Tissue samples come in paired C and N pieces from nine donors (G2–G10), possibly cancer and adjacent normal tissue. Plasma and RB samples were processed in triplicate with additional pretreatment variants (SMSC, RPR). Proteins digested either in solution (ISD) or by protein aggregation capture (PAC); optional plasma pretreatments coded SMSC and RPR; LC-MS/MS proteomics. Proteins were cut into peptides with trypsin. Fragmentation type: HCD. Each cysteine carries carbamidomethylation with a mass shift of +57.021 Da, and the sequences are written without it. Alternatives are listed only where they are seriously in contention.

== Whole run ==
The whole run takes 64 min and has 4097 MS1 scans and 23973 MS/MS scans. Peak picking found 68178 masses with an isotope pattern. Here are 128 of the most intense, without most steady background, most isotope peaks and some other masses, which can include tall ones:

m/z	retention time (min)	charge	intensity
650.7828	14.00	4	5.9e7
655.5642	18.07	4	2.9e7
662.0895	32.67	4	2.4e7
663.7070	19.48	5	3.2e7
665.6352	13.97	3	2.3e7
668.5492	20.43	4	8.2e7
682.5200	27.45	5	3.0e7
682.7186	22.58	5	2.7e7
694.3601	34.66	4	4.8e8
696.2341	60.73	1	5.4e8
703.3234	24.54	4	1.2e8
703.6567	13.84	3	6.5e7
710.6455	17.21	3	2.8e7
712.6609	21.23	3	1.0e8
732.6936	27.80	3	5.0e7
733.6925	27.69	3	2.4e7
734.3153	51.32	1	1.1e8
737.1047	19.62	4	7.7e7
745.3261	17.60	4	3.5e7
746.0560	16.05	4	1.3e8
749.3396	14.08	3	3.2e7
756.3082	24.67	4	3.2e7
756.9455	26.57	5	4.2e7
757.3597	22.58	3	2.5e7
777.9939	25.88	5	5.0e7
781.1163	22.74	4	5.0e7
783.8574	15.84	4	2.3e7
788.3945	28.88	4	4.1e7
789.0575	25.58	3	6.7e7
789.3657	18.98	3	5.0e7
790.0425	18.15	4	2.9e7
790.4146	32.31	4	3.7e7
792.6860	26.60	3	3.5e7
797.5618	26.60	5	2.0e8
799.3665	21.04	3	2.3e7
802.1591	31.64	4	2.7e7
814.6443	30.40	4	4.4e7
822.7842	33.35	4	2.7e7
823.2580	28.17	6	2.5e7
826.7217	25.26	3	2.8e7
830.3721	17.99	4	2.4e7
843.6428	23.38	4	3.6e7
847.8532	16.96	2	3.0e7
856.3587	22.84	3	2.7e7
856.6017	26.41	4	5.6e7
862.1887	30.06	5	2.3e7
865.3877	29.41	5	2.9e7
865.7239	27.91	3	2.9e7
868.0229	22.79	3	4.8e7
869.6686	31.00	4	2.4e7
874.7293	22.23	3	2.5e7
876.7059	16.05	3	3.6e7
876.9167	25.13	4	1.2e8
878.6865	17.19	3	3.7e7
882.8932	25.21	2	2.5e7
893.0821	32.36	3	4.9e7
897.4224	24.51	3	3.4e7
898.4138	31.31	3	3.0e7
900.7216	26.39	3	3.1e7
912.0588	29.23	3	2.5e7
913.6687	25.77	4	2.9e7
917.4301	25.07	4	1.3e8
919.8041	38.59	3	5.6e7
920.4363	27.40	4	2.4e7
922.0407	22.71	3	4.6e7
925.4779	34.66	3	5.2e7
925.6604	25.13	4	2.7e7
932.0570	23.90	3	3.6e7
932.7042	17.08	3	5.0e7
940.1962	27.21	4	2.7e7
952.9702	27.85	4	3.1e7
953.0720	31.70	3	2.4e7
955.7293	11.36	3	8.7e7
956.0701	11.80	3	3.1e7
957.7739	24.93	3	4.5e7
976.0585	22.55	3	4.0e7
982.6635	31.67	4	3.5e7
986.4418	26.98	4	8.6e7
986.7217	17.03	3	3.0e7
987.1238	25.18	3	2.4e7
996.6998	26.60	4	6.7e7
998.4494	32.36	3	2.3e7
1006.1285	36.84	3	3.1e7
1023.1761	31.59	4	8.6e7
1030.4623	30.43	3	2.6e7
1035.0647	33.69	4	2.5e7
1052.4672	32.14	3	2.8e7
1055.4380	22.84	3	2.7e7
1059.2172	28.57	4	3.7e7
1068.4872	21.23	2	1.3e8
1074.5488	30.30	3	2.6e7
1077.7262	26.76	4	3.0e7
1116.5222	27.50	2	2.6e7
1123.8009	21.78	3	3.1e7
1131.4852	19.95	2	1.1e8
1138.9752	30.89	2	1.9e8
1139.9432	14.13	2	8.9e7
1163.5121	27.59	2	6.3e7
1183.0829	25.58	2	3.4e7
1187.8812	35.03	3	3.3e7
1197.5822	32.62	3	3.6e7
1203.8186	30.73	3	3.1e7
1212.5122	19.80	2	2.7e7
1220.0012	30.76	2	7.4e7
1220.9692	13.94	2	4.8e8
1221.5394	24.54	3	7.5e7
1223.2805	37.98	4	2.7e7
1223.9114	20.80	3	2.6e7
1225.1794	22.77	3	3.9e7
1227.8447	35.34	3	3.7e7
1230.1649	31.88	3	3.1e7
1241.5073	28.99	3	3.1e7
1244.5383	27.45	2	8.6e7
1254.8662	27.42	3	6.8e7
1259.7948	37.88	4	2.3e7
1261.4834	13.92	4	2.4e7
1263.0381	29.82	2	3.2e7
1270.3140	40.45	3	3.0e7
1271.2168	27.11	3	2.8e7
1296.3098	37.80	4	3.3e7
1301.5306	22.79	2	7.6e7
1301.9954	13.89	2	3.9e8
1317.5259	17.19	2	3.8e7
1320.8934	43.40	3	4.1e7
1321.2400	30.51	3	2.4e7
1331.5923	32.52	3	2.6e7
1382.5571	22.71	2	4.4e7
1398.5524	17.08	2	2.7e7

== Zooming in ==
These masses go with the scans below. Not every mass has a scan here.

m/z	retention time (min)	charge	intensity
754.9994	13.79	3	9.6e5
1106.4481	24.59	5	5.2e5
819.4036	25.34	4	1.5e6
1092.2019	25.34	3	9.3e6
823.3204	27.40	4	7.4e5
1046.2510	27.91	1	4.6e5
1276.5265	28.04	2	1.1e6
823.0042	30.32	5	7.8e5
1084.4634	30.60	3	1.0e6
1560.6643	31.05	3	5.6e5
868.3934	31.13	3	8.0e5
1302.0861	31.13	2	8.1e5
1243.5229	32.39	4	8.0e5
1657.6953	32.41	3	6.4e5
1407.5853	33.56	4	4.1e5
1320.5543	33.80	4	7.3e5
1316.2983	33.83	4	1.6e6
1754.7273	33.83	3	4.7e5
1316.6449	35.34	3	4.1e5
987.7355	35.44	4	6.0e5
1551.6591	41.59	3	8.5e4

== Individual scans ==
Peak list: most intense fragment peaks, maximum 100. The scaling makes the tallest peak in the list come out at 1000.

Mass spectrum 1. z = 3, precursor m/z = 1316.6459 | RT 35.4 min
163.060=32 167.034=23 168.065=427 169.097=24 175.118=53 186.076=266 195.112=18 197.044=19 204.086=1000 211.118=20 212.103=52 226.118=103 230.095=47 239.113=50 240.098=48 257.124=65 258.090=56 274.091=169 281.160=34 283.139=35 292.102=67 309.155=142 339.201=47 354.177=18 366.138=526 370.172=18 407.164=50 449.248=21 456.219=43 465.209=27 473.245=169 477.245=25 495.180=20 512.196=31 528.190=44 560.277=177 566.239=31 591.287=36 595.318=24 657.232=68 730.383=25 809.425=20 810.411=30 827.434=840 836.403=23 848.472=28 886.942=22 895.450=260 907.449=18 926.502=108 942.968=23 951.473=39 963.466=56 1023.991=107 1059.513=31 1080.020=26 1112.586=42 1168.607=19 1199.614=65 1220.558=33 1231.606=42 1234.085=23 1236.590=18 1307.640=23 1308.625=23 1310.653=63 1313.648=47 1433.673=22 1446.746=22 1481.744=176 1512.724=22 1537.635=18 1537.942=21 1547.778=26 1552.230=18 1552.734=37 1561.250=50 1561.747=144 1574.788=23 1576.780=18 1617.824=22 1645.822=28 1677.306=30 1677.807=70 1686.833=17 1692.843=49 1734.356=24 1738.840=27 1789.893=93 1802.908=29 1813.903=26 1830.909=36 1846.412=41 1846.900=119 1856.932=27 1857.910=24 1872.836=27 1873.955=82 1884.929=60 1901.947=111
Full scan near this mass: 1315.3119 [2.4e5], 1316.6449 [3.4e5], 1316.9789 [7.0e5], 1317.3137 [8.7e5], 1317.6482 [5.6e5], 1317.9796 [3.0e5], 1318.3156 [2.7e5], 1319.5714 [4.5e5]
Plausible peptides: {"QQPQLPRPPTTGGSEGAGAAPCPPNPANSWVPGLSPGGSR": 0.90}
Fragment ions: {"y1": 175.12, "y5": 473.25, "y6": 560.28, "y8": 730.38, "y9": 827.43, "y10": 926.50, "y11": 1112.59, "y12": 1199.61, "y13": 1313.65, "y15": 1481.74, "y17": 1692.84, "y18": 1789.89, "y18²⁺": 895.45, "y20²⁺": 1023.99, "y21²⁺": 1059.51, "y35²⁺": 1677.31, "y38²⁺": 1846.41, "b2": 257.12, "b3": 354.18, "b5": 595.32, "b7": 848.47, "b15": 1574.79, "b19": 1830.91, "b20": 1901.95, "b20²⁺": 951.47, "b22²⁺": 1080.02, "b25²⁺": 1234.09, "b31²⁺": 1561.25, "y5-NH3": 456.22, "y9-H2O": 809.43, "y9-NH3": 810.41, "y18-NH3²⁺": 886.94, "b2-H2O": 239.11, "b2-NH3": 240.10, "b4-NH3": 465.21, "b19-NH3²⁺": 907.45, "b20-NH3": 1884.93, "b20-NH3²⁺": 942.97, "b31-H2O²⁺": 1552.23, "b31-NH3²⁺": 1552.73, "a19": 1802.91, "a20": 1873.96, "int. AP": 169.10, "int. PP": 195.11, "int. PN": 212.10, "int. QP": 226.12, "int. PC-CO": 230.10, "int. PC": 258.09, "int. NPA": 283.14, "int. PPN": 309.16, "int. PQL": 339.20, "int. PANS": 370.17, "int. PPNPA": 477.25, "int. PCPPN": 566.24, "int. PPNPAN": 591.29, "b31²⁺ isotope": 1561.75, "y35²⁺ isotope": 1677.81, "y38²⁺ isotope": 1846.90}

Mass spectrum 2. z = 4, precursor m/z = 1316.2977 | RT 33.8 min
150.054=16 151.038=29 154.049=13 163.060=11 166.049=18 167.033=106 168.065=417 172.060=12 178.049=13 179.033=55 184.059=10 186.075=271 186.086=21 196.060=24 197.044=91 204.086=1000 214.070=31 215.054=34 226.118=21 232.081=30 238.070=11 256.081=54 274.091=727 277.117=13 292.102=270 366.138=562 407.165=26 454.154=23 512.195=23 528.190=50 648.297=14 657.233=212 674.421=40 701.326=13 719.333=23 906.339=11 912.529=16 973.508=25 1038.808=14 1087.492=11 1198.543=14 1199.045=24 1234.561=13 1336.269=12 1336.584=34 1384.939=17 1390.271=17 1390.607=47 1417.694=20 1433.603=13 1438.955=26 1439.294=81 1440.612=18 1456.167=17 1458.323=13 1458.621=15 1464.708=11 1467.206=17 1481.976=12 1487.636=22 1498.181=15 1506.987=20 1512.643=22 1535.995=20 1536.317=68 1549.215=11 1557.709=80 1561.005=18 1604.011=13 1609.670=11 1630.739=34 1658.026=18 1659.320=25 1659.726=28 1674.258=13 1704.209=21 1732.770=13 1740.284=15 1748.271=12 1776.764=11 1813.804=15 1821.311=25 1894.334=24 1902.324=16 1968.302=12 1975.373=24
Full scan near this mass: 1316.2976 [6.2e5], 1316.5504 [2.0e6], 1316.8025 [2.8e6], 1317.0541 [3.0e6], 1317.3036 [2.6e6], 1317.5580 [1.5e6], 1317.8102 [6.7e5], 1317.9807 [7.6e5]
Plausible peptides: {"GQFESVAPSQN(+2350.83)FSDSSESDTHPFVIAK": 0.90}
Fragment ions: {"y6": 674.42, "y8": 912.53, "y13": 1417.69, "b2": 186.09, "b6": 648.30, "b7": 719.33, "b7-H2O": 701.33, "oxonium HexNAc-2H2O": 168.07, "oxonium HexNAc-H2O": 186.08, "oxonium HexNAc": 204.09, "oxonium NeuAc-H2O": 274.09, "oxonium NeuAc": 292.10, "oxonium HexHexNAc": 366.14, "oxonium HexHexNAcFuc": 512.20, "oxonium Hex2HexNAc": 528.19, "oxonium HexHexNAcNeuAc": 657.23, "Y1³⁺": 1038.81, "Y1+Fuc³⁺": 1087.49, "Y0²⁺": 1456.17, "Y1²⁺": 1557.71, "Y1+Fuc²⁺": 1630.74, "Y3²⁺": 1740.28, "Y4²⁺": 1821.31, "Y5²⁺": 1902.32, "int. FE": 277.12}

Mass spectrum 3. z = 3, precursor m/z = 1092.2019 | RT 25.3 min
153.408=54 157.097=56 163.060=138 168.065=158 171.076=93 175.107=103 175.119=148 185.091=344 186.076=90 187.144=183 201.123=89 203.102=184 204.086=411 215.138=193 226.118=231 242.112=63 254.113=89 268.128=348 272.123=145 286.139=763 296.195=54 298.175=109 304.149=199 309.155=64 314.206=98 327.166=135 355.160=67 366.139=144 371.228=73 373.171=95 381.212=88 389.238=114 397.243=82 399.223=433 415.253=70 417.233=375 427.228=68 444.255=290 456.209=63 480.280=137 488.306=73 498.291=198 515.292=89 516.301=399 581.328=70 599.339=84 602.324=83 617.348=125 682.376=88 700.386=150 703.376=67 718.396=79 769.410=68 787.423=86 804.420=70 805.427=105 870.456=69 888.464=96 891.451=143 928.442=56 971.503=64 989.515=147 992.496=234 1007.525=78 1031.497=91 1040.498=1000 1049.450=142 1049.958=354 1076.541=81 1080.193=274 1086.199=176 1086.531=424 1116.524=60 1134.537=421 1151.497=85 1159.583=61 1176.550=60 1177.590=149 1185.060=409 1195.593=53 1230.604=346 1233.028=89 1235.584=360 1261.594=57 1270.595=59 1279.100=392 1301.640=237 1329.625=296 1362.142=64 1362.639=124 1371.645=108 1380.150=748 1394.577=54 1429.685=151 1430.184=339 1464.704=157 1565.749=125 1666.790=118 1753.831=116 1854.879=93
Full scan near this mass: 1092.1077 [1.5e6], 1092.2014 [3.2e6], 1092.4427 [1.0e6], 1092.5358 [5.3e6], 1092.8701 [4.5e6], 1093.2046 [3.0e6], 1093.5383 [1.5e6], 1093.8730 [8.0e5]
Plausible peptides: {"TTTLVTTSTTSTPQTSTTYAHTTSTTSAPTAR": 0.99}
Fragment ions: {"y1": 175.12, "y4": 444.26, "y5": 515.29, "y6": 602.32, "y7": 703.38, "y8": 804.42, "y9": 891.45, "y10": 992.50, "y12": 1230.60, "y13": 1301.64, "y14": 1464.70, "y15": 1565.75, "y16": 1666.79, "y17": 1753.83, "y18": 1854.88, "y20²⁺": 1040.50, "y22²⁺": 1134.54, "y23²⁺": 1185.06, "y24²⁺": 1235.58, "y25²⁺": 1279.10, "y26²⁺": 1329.63, "y27²⁺": 1380.15, "y28²⁺": 1429.69, "b2": 203.10, "b3": 304.15, "b4": 417.23, "b5": 516.30, "b6": 617.35, "b7": 718.40, "b8": 805.43, "b10": 1007.53, "b12": 1195.59, "y4-NH3": 427.23, "y20-H2O²⁺": 1031.50, "y23-NH3²⁺": 1176.55, "y25-NH3²⁺": 1270.60, "b2-H2O": 185.09, "b3-H2O": 286.14, "b4-H2O": 399.22, "b5-H2O": 498.29, "b6-H2O": 599.34, "b7-H2O": 700.39, "b8-H2O": 787.42, "b9-H2O": 888.46, "b10-H2O": 989.52, "b11-H2O": 1076.54, "b12-H2O": 1177.59, "b27-H2O²⁺": 1371.65, "a2": 175.11, "a4": 389.24, "a5": 488.31, "precursor-H2O³⁺": 1086.20, "precursor-NH3³⁺": 1086.53, "int. TL-CO": 187.14, "int. VT": 201.12, "int. TL": 215.14, "int. PQ": 226.12, "int. TLV-H2O": 296.20, "int. TPQ-H2O": 309.16, "int. TLV": 314.21, "int. TPQ": 327.17, "int. TTLV": 415.25, "y28²⁺ isotope": 1430.18}

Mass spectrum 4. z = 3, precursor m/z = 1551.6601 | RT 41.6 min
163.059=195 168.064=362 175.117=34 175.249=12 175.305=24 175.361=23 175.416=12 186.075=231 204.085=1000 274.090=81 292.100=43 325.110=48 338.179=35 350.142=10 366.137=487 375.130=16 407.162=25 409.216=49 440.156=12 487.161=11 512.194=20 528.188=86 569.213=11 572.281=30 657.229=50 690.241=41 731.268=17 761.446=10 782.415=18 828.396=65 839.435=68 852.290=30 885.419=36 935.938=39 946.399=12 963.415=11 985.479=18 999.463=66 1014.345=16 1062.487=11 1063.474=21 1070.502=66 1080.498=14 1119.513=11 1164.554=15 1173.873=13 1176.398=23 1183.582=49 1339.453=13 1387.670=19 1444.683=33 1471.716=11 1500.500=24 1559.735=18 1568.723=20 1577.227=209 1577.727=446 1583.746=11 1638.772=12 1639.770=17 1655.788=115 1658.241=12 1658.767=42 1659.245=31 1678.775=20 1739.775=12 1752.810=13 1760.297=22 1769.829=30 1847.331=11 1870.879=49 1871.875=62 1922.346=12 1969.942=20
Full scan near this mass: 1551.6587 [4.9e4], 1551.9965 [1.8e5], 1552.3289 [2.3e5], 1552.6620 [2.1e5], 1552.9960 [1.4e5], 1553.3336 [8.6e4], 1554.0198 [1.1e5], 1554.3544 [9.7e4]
Plausible peptides: {"ENMTFGSTLVTNPNGGFLACGPLYAYR, glycosylated (about 1703 Da of glycan, composition uncertain)": 0.90}
Fragment ions: {"y1": 175.12, "y2": 338.18, "y3": 409.22, "y4": 572.28, "y6": 782.42, "y7": 839.44, "y8": 999.46, "y9": 1070.50, "y10": 1183.58, "y12": 1387.67, "y13": 1444.68, "y15": 1655.79, "y15²⁺": 828.40, "y16": 1769.83, "y16²⁺": 885.42, "y17": 1870.88, "y17²⁺": 935.94, "y18": 1969.94, "y18²⁺": 985.48, "b3": 375.13, "b10": 1080.50, "y15-NH3": 1638.77, "y16-NH3": 1752.81, "b9-H2O": 963.42, "b10-H2O": 1062.49, "b10-NH3": 1063.47, "oxonium HexNAc-2H2O": 168.06, "oxonium HexNAc-H2O": 186.08, "oxonium HexNAc": 204.09, "oxonium HexHexNAc": 366.14, "oxonium Hex2HexNAc": 528.19, "Y2³⁺": 1119.51, "Y1²⁺": 1577.23, "Y2²⁺": 1678.78, "Y1²⁺ isotope": 1577.73, "y15-NH3 isotope": 1639.77, "y17 isotope": 1871.88}

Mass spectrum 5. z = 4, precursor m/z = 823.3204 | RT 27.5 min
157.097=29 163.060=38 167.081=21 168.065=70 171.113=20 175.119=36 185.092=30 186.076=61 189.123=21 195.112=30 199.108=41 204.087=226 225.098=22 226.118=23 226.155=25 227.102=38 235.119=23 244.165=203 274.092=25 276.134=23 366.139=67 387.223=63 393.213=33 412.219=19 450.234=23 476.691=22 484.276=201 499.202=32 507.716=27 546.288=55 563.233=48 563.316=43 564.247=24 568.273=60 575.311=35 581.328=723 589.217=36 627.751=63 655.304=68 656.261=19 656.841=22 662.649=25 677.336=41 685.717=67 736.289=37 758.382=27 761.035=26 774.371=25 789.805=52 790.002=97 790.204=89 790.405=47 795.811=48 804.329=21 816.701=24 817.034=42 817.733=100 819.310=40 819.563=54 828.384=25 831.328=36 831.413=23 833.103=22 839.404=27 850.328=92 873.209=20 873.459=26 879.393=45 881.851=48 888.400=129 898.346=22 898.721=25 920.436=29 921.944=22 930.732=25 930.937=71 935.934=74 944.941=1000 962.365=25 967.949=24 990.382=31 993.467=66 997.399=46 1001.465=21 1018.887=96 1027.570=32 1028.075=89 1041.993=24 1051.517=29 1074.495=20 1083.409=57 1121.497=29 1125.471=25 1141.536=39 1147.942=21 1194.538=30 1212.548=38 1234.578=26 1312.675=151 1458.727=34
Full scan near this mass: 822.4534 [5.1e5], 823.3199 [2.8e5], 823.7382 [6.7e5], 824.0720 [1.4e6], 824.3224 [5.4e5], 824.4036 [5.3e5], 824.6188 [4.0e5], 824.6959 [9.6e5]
Plausible peptides: {"CAHGYFNFQEGGCTACECSHLGNNCDPK": 0.90}
Fragment ions: {"y2": 244.17, "y7": 804.33, "y13²⁺": 795.81, "y14²⁺": 831.33, "y15²⁺": 881.85, "y17²⁺": 990.38, "y18²⁺": 1018.89, "y19²⁺": 1083.41, "b5": 589.22, "b6": 736.29, "b7": 850.33, "b8": 997.40, "b8²⁺": 499.20, "b9": 1125.47, "b9²⁺": 563.23, "b10²⁺": 627.75, "b11²⁺": 656.26, "y2-H2O": 226.16}

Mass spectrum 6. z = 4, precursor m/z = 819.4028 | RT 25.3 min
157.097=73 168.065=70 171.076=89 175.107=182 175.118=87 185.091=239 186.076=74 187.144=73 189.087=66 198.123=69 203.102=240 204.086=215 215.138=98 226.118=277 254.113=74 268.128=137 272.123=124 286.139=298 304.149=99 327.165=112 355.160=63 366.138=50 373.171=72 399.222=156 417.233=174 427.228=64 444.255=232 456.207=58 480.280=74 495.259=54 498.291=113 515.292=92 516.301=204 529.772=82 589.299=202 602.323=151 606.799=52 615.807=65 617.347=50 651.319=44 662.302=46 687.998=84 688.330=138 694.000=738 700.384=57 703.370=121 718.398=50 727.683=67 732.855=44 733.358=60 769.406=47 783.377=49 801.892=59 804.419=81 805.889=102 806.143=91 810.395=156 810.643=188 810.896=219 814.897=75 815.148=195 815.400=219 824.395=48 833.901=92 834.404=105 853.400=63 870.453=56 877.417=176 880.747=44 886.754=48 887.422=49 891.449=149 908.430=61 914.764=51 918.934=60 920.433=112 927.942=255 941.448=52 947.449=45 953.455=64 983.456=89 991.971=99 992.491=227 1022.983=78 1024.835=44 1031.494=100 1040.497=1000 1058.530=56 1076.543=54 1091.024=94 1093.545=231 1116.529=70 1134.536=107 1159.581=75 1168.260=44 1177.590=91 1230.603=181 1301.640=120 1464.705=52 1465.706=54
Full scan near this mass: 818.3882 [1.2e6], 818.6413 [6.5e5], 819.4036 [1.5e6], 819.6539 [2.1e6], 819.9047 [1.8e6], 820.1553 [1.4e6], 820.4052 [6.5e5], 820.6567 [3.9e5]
Same neutral mass as scan 3, at another charge and at about the same time. Recurring here: that scan's y8, y9, y10, y12, y13, y14, y20²⁺ and y22²⁺.
Plausible peptides: {"TTTLVTTSTTSTPQTSTTYAHTTSTTSAPTAR": 0.99}
Fragment ions: {"y1": 175.12, "y4": 444.26, "y5": 515.29, "y6": 602.32, "y7": 703.37, "y8": 804.42, "y9": 891.45, "y10": 992.49, "y11": 1093.55, "y12": 1230.60, "y12²⁺": 615.81, "y13": 1301.64, "y13²⁺": 651.32, "y14": 1464.71, "y14²⁺": 732.86, "y15²⁺": 783.38, "y16²⁺": 833.90, "y17²⁺": 877.42, "y18²⁺": 927.94, "y19²⁺": 991.97, "y20²⁺": 1040.50, "y20³⁺": 694.00, "y21²⁺": 1091.02, "y21³⁺": 727.68, "y22²⁺": 1134.54, "y26³⁺": 886.75, "y27³⁺": 920.43, "y28³⁺": 953.46, "y30³⁺": 1024.84, "b2": 203.10, "b3": 304.15, "b4": 417.23, "b5": 516.30, "b6": 617.35, "b7": 718.40, "y4-NH3": 427.23, "y12-H2O²⁺": 606.80, "y18-H2O²⁺": 918.93, "y19-NH3²⁺": 983.46, "y20-H2O²⁺": 1031.49, "b2-H2O": 185.09, "b3-H2O": 286.14, "b4-H2O": 399.22, "b5-H2O": 498.29, "b7-H2O": 700.38, "b11-H2O": 1076.54, "b12-H2O": 1177.59, "a2": 175.11, "precursor-H2O⁴⁺": 814.90, "precursor-NH3⁴⁺": 815.15, "int. TS-H2O": 171.08, "int. TL-CO": 187.14, "int. TS": 189.09, "int. PQ-CO": 198.12, "int. TL": 215.14, "int. PQ": 226.12, "int. TPQ": 327.17, "y14²⁺ isotope": 733.36, "precursor-NH3⁴⁺ isotope": 815.40, "y16²⁺ isotope": 834.40, "y14 isotope": 1465.71}

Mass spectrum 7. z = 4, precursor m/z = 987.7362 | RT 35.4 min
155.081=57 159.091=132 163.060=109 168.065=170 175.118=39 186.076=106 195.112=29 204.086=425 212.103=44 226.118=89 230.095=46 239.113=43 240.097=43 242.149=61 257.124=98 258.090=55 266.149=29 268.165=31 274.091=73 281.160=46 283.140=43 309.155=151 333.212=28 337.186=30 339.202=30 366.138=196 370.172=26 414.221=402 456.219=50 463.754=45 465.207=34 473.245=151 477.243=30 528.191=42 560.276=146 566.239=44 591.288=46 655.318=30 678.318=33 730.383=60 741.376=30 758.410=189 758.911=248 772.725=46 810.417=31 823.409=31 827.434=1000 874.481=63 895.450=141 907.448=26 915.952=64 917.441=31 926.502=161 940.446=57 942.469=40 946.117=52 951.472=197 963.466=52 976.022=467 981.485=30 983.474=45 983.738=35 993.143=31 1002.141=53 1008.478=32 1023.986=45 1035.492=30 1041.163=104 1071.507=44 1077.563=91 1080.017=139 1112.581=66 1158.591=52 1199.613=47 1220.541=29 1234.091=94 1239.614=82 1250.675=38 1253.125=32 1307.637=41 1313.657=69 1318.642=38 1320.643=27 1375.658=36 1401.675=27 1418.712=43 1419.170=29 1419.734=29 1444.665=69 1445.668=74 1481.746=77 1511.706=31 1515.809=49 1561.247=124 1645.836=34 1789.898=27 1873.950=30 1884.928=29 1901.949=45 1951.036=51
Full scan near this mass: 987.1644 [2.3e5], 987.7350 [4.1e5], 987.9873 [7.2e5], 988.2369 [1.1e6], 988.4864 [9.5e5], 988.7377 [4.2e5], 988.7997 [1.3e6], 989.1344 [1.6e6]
Same neutral mass as scan 1, in a different charge state and at about the same time. Recurring here: scan 1's y10, y11, y12, y13, y15, y18, y18²⁺ and y20²⁺.
Plausible peptides: {"QQPQLPRPPTTGGSEGAGAAPCPPNPANSWVPGLSPGGSR": 0.90}
Fragment ions: {"y1": 175.12, "y5": 473.25, "y6": 560.28, "y7²⁺": 337.19, "y8": 730.38, "y9": 827.43, "y9²⁺": 414.22, "y10": 926.50, "y10²⁺": 463.75, "y11": 1112.58, "y12": 1199.61, "y13": 1313.66, "y15": 1481.75, "y15²⁺": 741.38, "y18": 1789.90, "y18²⁺": 895.45, "y20²⁺": 1023.99, "b2": 257.12, "b19²⁺": 915.95, "b20": 1901.95, "b20²⁺": 951.47, "b22²⁺": 1080.02, "b25²⁺": 1234.09, "b30²⁺": 1511.71, "b31²⁺": 1561.25, "y5-NH3": 456.22, "y31-H2O²⁺": 1444.67, "b2-H2O": 239.11, "b2-NH3": 240.10, "b4-NH3": 465.21, "b19-NH3²⁺": 907.45, "b20-NH3": 1884.93, "b20-H2O²⁺": 942.47, "b22-NH3²⁺": 1071.51, "a20": 1873.95, "precursor-NH3⁴⁺": 983.47, "int. PG": 155.08, "int. PP": 195.11, "int. PN": 212.10, "int. QP": 226.12, "int. PC-CO": 230.10, "int. QL": 242.15, "int. PC": 258.09, "int. PGL": 268.17, "int. NPA": 283.14, "int. PPN": 309.16, "int. PQL": 339.20, "int. PANS": 370.17, "int. PPNPA": 477.24, "int. PCPPN": 566.24, "int. PPNPAN": 591.29, "int. PANSWV": 655.32, "W immonium": 159.09}

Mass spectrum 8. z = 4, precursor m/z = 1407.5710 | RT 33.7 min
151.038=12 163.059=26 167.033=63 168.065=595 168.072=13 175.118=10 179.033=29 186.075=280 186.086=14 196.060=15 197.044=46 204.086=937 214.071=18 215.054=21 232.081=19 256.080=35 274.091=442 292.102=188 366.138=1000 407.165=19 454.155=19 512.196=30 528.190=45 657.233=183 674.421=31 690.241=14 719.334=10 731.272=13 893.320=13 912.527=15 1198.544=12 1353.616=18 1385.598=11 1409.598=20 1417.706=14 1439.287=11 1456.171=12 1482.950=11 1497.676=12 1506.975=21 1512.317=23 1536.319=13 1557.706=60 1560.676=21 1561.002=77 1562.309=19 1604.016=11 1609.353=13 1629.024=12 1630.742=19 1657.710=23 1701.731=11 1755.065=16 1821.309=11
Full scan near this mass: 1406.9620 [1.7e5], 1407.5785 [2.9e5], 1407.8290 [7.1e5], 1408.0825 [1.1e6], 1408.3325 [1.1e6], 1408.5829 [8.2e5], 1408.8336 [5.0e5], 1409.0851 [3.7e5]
Plausible peptides: none found

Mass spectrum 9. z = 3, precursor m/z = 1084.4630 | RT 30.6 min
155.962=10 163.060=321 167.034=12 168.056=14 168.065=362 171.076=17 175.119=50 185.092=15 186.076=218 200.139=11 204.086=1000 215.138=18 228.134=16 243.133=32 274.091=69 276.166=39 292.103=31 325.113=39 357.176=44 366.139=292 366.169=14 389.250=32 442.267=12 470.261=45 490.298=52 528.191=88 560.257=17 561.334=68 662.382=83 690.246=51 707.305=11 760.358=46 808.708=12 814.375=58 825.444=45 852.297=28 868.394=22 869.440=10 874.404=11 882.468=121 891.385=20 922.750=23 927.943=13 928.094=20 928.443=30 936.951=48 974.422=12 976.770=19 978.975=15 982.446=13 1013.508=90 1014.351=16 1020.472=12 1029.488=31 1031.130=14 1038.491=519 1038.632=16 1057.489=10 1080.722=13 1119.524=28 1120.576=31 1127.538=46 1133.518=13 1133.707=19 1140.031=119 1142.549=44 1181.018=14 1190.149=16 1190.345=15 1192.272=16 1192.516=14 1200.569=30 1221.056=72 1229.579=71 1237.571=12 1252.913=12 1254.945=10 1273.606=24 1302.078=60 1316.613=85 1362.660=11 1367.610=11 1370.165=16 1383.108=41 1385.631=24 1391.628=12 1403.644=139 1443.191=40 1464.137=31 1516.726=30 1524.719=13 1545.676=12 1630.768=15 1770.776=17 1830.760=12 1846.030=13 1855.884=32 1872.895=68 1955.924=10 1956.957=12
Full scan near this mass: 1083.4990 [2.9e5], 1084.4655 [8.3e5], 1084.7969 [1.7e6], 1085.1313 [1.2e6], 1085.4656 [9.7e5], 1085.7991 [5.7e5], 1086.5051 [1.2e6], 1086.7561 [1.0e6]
Plausible peptides: {"LENLSSSEMGYTATLTR, glycosylated (about 1378 Da of glycan, composition uncertain)": 0.90}
Fragment ions: {"y1": 175.12, "y2": 276.17, "y3": 389.25, "y4": 490.30, "y5": 561.33, "y6": 662.38, "y7": 825.44, "y8": 882.47, "y9": 1013.51, "y10": 1142.55, "y11": 1229.58, "y12": 1316.61, "y13": 1403.64, "y14": 1516.73, "y15": 1630.77, "b2": 243.13, "b3": 357.18, "b4": 470.26, "y13-H2O": 1385.63, "a2": 215.14, "a4": 442.27, "oxonium HexNAc-2H2O": 168.07, "oxonium HexNAc-H2O": 186.08, "oxonium HexNAc": 204.09, "oxonium HexHexNAc": 366.14, "oxonium Hex2HexNAc": 528.19, "Y2³⁺": 760.36, "Y3³⁺": 814.38, "Y4³⁺": 868.39, "Y0²⁺": 936.95, "Y1²⁺": 1038.49, "Y2²⁺": 1140.03, "Y3²⁺": 1221.06, "Y4²⁺": 1302.08, "Y5²⁺": 1383.11, "Y0": 1872.90, "int. NL-CO": 200.14, "int. NL": 228.13}

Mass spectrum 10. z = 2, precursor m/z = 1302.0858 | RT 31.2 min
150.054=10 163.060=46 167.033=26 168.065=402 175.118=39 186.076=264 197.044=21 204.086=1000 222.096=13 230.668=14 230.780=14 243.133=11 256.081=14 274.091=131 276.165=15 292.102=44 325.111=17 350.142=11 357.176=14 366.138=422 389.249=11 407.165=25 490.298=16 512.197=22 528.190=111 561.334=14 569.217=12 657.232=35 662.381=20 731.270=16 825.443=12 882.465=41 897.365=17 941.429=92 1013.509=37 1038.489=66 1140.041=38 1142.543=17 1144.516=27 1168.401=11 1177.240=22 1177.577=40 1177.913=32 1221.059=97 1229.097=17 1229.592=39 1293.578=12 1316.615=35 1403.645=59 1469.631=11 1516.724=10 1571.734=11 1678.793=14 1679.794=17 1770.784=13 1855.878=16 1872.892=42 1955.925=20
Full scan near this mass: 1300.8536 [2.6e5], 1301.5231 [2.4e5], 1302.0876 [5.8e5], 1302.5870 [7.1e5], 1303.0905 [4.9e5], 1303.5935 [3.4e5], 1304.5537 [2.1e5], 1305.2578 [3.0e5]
Plausible peptides: {"LENLSSSEMGYTATLTR plus an N-glycan near 730 Da; its composition is open": 0.90}
Fragment ions: {"y1": 175.12, "y2": 276.17, "y3": 389.25, "y4": 490.30, "y5": 561.33, "y6": 662.38, "y7": 825.44, "y8": 882.47, "y9": 1013.51, "y10": 1142.54, "y12": 1316.62, "y13": 1403.65, "y14": 1516.72, "b2": 243.13, "b3": 357.18, "oxonium HexNAc-2H2O": 168.07, "oxonium HexNAc-H2O": 186.08, "oxonium HexNAc": 204.09, "oxonium HexHexNAc": 366.14, "oxonium Hex2HexNAc": 528.19, "Y1²⁺": 1038.49, "Y3²⁺": 1221.06, "Y0": 1872.89}

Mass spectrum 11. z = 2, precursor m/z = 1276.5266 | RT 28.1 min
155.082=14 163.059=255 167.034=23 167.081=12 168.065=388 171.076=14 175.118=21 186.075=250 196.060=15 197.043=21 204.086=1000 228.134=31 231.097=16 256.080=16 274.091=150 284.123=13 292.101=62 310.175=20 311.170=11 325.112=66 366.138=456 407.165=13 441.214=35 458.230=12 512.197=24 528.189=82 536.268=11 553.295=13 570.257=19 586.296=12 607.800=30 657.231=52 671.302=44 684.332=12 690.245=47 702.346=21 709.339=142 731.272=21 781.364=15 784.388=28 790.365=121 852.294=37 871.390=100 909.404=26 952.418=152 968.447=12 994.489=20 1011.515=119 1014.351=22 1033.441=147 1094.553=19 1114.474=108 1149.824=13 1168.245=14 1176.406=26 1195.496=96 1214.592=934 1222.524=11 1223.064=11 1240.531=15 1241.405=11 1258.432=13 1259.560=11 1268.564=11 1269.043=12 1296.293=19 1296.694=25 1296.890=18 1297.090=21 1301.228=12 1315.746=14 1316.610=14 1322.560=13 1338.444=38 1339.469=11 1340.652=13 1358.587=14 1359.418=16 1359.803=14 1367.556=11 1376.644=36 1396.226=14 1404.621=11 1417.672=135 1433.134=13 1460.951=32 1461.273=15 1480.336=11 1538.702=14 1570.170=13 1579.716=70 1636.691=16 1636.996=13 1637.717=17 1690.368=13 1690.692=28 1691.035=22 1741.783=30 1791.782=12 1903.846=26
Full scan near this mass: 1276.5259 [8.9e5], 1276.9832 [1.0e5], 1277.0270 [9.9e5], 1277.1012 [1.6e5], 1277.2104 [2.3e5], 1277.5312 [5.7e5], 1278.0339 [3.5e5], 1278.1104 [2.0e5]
Plausible peptides: {"INITEMYK, glycosylated (about 1541 Da of glycan, composition uncertain)": 0.90}
Fragment ions: {"y2": 310.18, "y3": 441.21, "y4": 570.26, "y5": 671.30, "y6": 784.39, "b2": 228.13, "b6": 702.35, "b5-H2O": 553.30, "b6-H2O": 684.33, "oxonium HexNAc-2H2O": 168.07, "oxonium HexNAc-H2O": 186.08, "oxonium HexNAc": 204.09, "oxonium HexHexNAc": 366.14, "oxonium Hex2HexNAc": 528.19, "Y1²⁺": 607.80, "Y2²⁺": 709.34, "Y3²⁺": 790.37, "Y4²⁺": 871.39, "Y5²⁺": 952.42, "Y0": 1011.52, "Y1": 1214.59, "Y2": 1417.67, "Y3": 1579.72, "Y4": 1741.78, "int. TE": 231.10}

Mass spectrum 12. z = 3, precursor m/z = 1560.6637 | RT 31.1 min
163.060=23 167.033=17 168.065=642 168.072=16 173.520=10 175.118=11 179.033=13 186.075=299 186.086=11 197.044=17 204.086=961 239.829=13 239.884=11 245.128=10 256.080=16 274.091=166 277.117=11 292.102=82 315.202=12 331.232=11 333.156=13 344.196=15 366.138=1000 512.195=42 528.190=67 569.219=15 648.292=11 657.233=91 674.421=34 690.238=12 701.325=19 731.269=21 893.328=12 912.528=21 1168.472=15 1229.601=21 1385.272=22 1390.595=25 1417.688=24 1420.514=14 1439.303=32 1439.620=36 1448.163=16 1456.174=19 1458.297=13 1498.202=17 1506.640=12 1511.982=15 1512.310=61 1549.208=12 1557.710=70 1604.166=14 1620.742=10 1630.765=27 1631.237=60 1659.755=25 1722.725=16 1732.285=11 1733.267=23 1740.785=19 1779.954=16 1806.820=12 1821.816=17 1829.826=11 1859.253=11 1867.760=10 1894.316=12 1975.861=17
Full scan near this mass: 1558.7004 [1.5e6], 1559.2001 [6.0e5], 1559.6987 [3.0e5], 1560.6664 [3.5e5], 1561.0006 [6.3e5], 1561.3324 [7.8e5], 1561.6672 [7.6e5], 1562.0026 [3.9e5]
Plausible peptides: {"GQFESVAPSQNFSDSSESDTHPFVIAK with an N-glycan of about 1769 Da, composition not settled": 0.90}
Fragment ions: {"y3": 331.23, "y6": 674.42, "y8": 912.53, "y13": 1417.69, "b2": 186.09, "b3": 333.16, "b6": 648.29, "b7-H2O": 701.33, "b18-NH3": 1867.76, "oxonium HexNAc-2H2O": 168.07, "oxonium HexNAc-H2O": 186.08, "oxonium HexNAc": 204.09, "oxonium HexHexNAc": 366.14, "oxonium HexHexNAcFuc": 512.20, "oxonium Hex2HexNAc": 528.19, "Y0²⁺": 1456.17, "Y1²⁺": 1557.71, "Y2+Fuc²⁺": 1732.29, "int. PF": 245.13, "int. FE": 277.12, "int. PFV": 344.20}

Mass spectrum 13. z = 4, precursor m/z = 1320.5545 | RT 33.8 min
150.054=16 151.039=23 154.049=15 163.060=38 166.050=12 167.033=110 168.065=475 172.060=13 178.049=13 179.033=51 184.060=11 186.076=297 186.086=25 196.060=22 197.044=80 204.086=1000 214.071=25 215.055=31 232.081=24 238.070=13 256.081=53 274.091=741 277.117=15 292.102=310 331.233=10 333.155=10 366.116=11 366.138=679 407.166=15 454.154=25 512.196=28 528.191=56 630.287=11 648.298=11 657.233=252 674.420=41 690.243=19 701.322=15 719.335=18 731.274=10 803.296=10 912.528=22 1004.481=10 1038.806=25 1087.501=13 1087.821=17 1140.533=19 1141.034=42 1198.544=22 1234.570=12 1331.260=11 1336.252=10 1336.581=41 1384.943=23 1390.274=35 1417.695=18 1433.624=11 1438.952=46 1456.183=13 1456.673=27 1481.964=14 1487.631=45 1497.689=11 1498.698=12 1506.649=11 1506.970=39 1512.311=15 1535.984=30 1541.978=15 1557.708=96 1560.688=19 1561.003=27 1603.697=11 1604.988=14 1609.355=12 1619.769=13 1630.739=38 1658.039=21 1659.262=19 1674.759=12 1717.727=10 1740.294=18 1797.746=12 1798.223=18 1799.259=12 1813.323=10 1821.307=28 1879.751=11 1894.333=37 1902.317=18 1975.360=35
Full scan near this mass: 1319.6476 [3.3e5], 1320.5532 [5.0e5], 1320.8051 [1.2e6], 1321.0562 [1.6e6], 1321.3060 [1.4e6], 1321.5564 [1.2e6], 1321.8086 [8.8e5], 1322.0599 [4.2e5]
Plausible peptides: {"GQFESVAPSQNFSDSSESDTHPFVIAK, glycosylated (about 2368 Da of glycan, composition uncertain)": 0.90}
Fragment ions: {"y3": 331.23, "y6": 674.42, "y8": 912.53, "y13": 1417.70, "b2": 186.09, "b3": 333.16, "b6": 648.30, "b7": 719.34, "b17": 1797.75, "b6-H2O": 630.29, "b7-H2O": 701.32, "oxonium HexNAc-2H2O": 168.07, "oxonium HexNAc-H2O": 186.08, "oxonium HexNAc": 204.09, "oxonium NeuAc-H2O": 274.09, "oxonium NeuAc": 292.10, "oxonium HexHexNAc": 366.14, "oxonium HexHexNAcFuc": 512.20, "oxonium Hex2HexNAc": 528.19, "oxonium HexHexNAcNeuAc": 657.23, "Y1³⁺": 1038.81, "Y1+Fuc³⁺": 1087.50, "Y1²⁺": 1557.71, "Y1+Fuc²⁺": 1630.74, "Y2²⁺": 1659.26, "Y4²⁺": 1821.31, "Y5²⁺": 1902.32, "int. FE": 277.12}

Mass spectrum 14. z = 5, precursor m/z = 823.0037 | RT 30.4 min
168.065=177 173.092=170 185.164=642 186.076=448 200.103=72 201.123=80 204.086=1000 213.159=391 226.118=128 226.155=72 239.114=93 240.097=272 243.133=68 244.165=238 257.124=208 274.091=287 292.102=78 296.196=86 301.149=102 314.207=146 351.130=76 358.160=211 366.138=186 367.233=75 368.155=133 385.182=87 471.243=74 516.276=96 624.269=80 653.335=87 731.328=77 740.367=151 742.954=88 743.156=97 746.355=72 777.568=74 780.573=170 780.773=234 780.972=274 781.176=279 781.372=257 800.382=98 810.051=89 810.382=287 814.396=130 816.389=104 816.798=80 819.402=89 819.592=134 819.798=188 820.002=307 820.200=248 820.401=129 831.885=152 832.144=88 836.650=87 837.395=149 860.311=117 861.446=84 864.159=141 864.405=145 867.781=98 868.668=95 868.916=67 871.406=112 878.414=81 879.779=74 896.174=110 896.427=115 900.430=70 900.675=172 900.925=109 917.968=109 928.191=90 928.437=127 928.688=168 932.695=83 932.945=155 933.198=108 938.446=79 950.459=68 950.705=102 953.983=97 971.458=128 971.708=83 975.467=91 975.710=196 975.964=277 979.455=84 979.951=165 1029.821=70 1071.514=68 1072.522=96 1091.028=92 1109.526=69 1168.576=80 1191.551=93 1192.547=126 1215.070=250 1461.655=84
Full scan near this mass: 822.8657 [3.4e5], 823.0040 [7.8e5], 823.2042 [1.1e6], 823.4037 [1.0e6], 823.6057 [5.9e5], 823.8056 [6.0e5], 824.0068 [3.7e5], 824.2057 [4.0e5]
Plausible peptides: {"LVTAQQQQQQQQHQQQGSMAGLSHLQQSLMSHSGQPK": 0.90}
Fragment ions: {"y2": 244.17, "y5": 516.28, "y6": 653.34, "y7": 740.37, "y8": 871.41, "y10": 1071.51, "y17²⁺": 917.97, "y21²⁺": 1091.03, "y35⁵⁺": 780.57, "y36⁵⁺": 800.38, "b2": 213.16, "b3": 314.21, "y2-H2O": 226.16, "b3-H2O": 296.20, "b4-H2O": 367.23, "a2": 185.16, "precursor-H2O⁵⁺": 819.40, "precursor-NH3⁵⁺": 819.59, "y35⁵⁺ isotope": 780.77, "y35⁵⁺ 2nd isotope": 780.97, "y35⁵⁺ 3rd isotope": 781.18, "precursor-NH3⁵⁺ isotope": 819.80, "precursor-NH3⁵⁺ 2nd isotope": 820.00, "precursor-NH3⁵⁺ 3rd isotope": 820.20}

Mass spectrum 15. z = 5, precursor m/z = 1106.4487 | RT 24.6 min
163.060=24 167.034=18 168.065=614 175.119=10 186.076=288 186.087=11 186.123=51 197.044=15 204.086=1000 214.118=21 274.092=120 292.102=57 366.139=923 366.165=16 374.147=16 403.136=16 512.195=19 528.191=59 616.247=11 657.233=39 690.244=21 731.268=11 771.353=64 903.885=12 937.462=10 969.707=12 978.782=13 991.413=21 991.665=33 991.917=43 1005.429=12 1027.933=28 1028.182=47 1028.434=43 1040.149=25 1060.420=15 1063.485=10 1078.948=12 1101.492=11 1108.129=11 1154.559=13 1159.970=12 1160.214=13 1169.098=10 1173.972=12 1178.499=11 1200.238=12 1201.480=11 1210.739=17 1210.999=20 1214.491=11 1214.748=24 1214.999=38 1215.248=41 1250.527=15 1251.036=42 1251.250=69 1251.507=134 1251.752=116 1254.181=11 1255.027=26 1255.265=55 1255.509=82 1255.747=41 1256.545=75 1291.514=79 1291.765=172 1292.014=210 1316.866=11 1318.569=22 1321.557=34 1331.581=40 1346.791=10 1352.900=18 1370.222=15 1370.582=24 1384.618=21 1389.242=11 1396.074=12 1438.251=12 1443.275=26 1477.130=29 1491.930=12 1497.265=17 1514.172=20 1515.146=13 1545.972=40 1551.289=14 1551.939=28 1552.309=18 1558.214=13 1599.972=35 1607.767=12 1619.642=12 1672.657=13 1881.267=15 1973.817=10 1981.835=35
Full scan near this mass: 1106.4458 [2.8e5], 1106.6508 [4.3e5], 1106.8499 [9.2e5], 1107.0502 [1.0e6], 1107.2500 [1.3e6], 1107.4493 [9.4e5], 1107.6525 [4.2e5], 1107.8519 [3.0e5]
Plausible peptides: {"NVCGGQCCPGWTTANSTNHCIKPVCEPPCQNR carrying about 1769 Da of N-glycan of unsettled composition": 0.90}
Fragment ions: {"y1": 175.12, "y6": 771.35, "y8": 1060.42, "y10": 1256.55, "b2": 214.12, "b3": 374.15, "b6": 616.25, "a2": 186.12, "oxonium HexNAc-2H2O": 168.07, "oxonium HexNAc-H2O": 186.08, "oxonium HexNAc": 204.09, "oxonium HexHexNAc": 366.14, "oxonium HexHexNAcFuc": 512.20, "oxonium Hex2HexNAc": 528.19, "Y1⁴⁺": 991.41, "Y1+Fuc⁴⁺": 1027.93, "Y1³⁺": 1321.56, "Y1+Fuc³⁺": 1370.22, "Y2³⁺": 1389.24, "Y3³⁺": 1443.28, "Y4³⁺": 1497.27, "Y5³⁺": 1551.29, "Y1²⁺": 1981.84, "int. GQ": 186.09, "int. CQN": 403.14, "Y1⁴⁺ isotope": 991.67, "Y1⁴⁺ 2nd isotope": 991.92, "Y1+Fuc⁴⁺ isotope": 1028.18, "Y1+Fuc⁴⁺ 2nd isotope": 1028.43}

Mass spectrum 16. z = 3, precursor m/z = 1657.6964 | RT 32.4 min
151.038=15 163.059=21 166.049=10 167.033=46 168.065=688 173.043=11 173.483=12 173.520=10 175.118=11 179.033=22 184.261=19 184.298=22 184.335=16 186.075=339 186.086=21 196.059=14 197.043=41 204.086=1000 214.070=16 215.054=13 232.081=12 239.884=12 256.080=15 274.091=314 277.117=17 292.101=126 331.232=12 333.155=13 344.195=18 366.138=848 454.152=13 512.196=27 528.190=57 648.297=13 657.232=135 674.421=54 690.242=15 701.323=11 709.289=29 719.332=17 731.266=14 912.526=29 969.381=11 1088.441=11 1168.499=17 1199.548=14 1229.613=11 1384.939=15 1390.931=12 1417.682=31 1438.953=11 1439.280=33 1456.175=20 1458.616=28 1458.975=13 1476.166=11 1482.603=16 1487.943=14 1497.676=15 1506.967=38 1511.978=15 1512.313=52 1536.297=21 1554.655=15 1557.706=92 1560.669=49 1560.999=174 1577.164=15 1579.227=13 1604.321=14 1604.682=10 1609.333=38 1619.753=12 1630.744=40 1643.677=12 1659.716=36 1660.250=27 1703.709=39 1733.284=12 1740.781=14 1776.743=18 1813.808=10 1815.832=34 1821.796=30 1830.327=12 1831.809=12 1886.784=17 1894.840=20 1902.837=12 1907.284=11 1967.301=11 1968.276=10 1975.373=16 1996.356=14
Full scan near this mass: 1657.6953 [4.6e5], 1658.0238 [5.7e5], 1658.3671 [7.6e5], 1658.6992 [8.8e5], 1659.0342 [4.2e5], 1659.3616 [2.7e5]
Plausible peptides: {"GQFESVAPSQN(+2059.73)FSDSSESDTHPFVIAK": 0.90}
Fragment ions: {"y3": 331.23, "y6": 674.42, "y8": 912.53, "y13": 1417.68, "y15": 1619.75, "b2": 186.09, "b3": 333.16, "b6": 648.30, "b7": 719.33, "b7-H2O": 701.32, "oxonium HexNAc-2H2O": 168.07, "oxonium HexNAc-H2O": 186.08, "oxonium HexNAc": 204.09, "oxonium NeuAc-H2O": 274.09, "oxonium NeuAc": 292.10, "oxonium HexHexNAc": 366.14, "oxonium HexHexNAcFuc": 512.20, "oxonium Hex2HexNAc": 528.19, "oxonium HexHexNAcNeuAc": 657.23, "Y0²⁺": 1456.18, "Y1²⁺": 1557.71, "Y1+Fuc²⁺": 1630.74, "int. FE": 277.12, "int. PFV": 344.20}

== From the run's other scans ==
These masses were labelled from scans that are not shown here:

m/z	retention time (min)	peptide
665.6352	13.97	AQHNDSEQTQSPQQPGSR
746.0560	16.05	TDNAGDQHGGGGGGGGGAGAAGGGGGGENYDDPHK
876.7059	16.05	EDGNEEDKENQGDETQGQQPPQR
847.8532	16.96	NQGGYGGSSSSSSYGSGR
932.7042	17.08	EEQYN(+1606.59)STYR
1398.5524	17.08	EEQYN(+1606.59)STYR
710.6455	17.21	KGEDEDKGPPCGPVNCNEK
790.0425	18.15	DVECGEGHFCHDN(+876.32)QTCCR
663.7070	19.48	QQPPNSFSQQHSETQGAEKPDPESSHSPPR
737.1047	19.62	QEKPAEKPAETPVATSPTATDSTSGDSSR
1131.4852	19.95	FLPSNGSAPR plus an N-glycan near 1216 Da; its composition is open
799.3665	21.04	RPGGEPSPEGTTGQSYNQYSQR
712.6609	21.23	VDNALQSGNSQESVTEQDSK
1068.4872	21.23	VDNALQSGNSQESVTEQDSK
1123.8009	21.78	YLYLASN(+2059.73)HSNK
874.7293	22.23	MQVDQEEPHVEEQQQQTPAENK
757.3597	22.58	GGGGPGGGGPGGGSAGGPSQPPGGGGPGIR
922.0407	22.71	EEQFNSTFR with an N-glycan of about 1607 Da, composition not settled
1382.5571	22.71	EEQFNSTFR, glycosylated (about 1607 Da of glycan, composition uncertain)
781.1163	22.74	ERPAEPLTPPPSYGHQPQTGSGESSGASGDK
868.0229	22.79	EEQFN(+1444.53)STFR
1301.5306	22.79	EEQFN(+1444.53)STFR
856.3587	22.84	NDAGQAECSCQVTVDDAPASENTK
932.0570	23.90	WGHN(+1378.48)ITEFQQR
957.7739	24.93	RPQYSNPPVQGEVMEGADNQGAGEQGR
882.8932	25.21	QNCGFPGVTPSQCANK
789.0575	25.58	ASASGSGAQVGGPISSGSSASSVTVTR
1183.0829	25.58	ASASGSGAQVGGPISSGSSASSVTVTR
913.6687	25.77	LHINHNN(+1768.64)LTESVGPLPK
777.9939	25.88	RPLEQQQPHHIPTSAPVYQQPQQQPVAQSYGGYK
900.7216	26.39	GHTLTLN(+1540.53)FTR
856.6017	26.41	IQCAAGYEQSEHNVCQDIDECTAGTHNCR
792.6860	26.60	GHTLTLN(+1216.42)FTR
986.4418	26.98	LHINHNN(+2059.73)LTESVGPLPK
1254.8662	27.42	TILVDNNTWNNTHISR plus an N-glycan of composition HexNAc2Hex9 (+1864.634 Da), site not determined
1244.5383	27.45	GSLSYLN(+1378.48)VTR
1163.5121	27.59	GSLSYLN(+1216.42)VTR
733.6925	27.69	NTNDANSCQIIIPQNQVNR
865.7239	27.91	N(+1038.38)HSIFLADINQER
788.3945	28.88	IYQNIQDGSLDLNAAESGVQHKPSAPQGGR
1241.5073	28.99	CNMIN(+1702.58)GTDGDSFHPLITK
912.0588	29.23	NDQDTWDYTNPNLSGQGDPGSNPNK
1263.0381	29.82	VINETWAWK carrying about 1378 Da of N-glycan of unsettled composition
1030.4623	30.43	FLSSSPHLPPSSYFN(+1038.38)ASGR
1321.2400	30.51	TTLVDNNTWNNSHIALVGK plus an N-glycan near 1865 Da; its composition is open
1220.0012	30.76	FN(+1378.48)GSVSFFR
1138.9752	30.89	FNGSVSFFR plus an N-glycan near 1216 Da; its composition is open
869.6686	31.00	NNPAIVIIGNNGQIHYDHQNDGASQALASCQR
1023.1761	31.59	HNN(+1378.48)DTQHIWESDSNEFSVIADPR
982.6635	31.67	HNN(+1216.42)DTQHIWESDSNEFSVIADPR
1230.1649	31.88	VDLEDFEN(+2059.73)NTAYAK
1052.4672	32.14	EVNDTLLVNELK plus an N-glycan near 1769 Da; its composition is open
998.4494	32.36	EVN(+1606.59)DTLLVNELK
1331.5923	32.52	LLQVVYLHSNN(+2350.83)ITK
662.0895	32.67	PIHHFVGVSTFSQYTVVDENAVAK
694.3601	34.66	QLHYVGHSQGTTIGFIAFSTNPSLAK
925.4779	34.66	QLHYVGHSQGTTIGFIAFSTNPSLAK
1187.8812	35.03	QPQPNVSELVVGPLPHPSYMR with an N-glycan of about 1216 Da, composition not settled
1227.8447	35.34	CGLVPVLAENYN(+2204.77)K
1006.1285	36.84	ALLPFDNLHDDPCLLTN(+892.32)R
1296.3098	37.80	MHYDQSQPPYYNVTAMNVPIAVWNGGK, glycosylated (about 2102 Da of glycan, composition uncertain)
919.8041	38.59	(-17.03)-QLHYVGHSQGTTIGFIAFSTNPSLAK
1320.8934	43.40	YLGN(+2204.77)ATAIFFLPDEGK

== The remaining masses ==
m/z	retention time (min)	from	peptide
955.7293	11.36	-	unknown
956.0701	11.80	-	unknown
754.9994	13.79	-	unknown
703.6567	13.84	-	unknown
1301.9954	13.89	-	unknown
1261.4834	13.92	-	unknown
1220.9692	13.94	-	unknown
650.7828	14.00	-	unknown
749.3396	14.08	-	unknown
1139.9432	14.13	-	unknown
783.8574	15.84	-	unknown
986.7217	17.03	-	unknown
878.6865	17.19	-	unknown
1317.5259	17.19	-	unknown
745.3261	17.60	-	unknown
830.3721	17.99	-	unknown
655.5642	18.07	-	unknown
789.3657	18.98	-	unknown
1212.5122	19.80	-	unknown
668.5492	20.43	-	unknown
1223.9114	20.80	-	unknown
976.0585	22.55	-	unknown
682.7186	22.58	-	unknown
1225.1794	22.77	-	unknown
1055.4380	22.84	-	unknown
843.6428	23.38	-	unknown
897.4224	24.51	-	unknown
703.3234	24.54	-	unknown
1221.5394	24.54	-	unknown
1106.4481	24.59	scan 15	NVCGGQCCPGWTTANSTNHCIKPVCEPPCQNR plus an N-glycan near 1769 Da; its composition is open
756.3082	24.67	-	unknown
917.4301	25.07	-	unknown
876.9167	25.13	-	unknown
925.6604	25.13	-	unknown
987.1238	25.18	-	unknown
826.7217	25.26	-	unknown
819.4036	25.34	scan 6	TTTLVTTSTTSTPQTSTTYAHTTSTTSAPTAR
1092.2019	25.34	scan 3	TTTLVTTSTTSTPQTSTTYAHTTSTTSAPTAR
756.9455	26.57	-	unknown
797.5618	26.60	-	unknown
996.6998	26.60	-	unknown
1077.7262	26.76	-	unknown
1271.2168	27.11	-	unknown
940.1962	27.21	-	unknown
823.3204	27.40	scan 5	CAHGYFNFQEGGCTACECSHLGNNCDPK
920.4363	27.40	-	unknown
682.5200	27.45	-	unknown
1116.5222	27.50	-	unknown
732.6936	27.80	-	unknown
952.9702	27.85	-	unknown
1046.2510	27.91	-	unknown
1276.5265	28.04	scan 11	INITEMYK carrying about 1541 Da of N-glycan of unsettled composition
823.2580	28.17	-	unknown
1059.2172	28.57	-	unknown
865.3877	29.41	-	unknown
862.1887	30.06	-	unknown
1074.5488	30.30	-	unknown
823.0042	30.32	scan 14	LVTAQQQQQQQQHQQQGSMAGLSHLQQSLMSHSGQPK
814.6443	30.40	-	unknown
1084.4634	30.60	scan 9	LENLSSSEMGYTATLTR with an N-glycan of about 1378 Da, composition not settled
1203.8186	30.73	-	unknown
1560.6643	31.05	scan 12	GQFESVAPSQNFSDSSESDTHPFVIAK plus an N-glycan near 1769 Da; its composition is open
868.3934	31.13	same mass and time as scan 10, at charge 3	LENLSSSEMGYTATLTR with an N-glycan of about 730 Da, composition not settled
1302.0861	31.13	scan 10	LENLSSSEMGYTATLTR plus an N-glycan near 730 Da; its composition is open
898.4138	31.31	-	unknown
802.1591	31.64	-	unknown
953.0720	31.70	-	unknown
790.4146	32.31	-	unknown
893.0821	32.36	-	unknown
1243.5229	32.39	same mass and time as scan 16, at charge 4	GQFESVAPSQN(+2059.73)FSDSSESDTHPFVIAK
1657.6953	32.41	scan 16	GQFESVAPSQN(+2059.73)FSDSSESDTHPFVIAK
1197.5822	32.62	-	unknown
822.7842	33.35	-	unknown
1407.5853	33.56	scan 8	unknown
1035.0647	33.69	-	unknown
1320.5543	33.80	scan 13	GQFESVAPSQNFSDSSESDTHPFVIAK plus an N-glycan near 2368 Da; its composition is open
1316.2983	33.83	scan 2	GQFESVAPSQN(+2350.83)FSDSSESDTHPFVIAK
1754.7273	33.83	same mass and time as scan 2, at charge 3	GQFESVAPSQN(+2350.83)FSDSSESDTHPFVIAK
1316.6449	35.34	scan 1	QQPQLPRPPTTGGSEGAGAAPCPPNPANSWVPGLSPGGSR
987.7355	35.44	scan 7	QQPQLPRPPTTGGSEGAGAAPCPPNPANSWVPGLSPGGSR
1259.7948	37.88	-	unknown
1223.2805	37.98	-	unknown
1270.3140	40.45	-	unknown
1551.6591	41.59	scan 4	ENMTFGSTLVTNPNGGFLACGPLYAYR carrying about 1703 Da of N-glycan of unsettled composition
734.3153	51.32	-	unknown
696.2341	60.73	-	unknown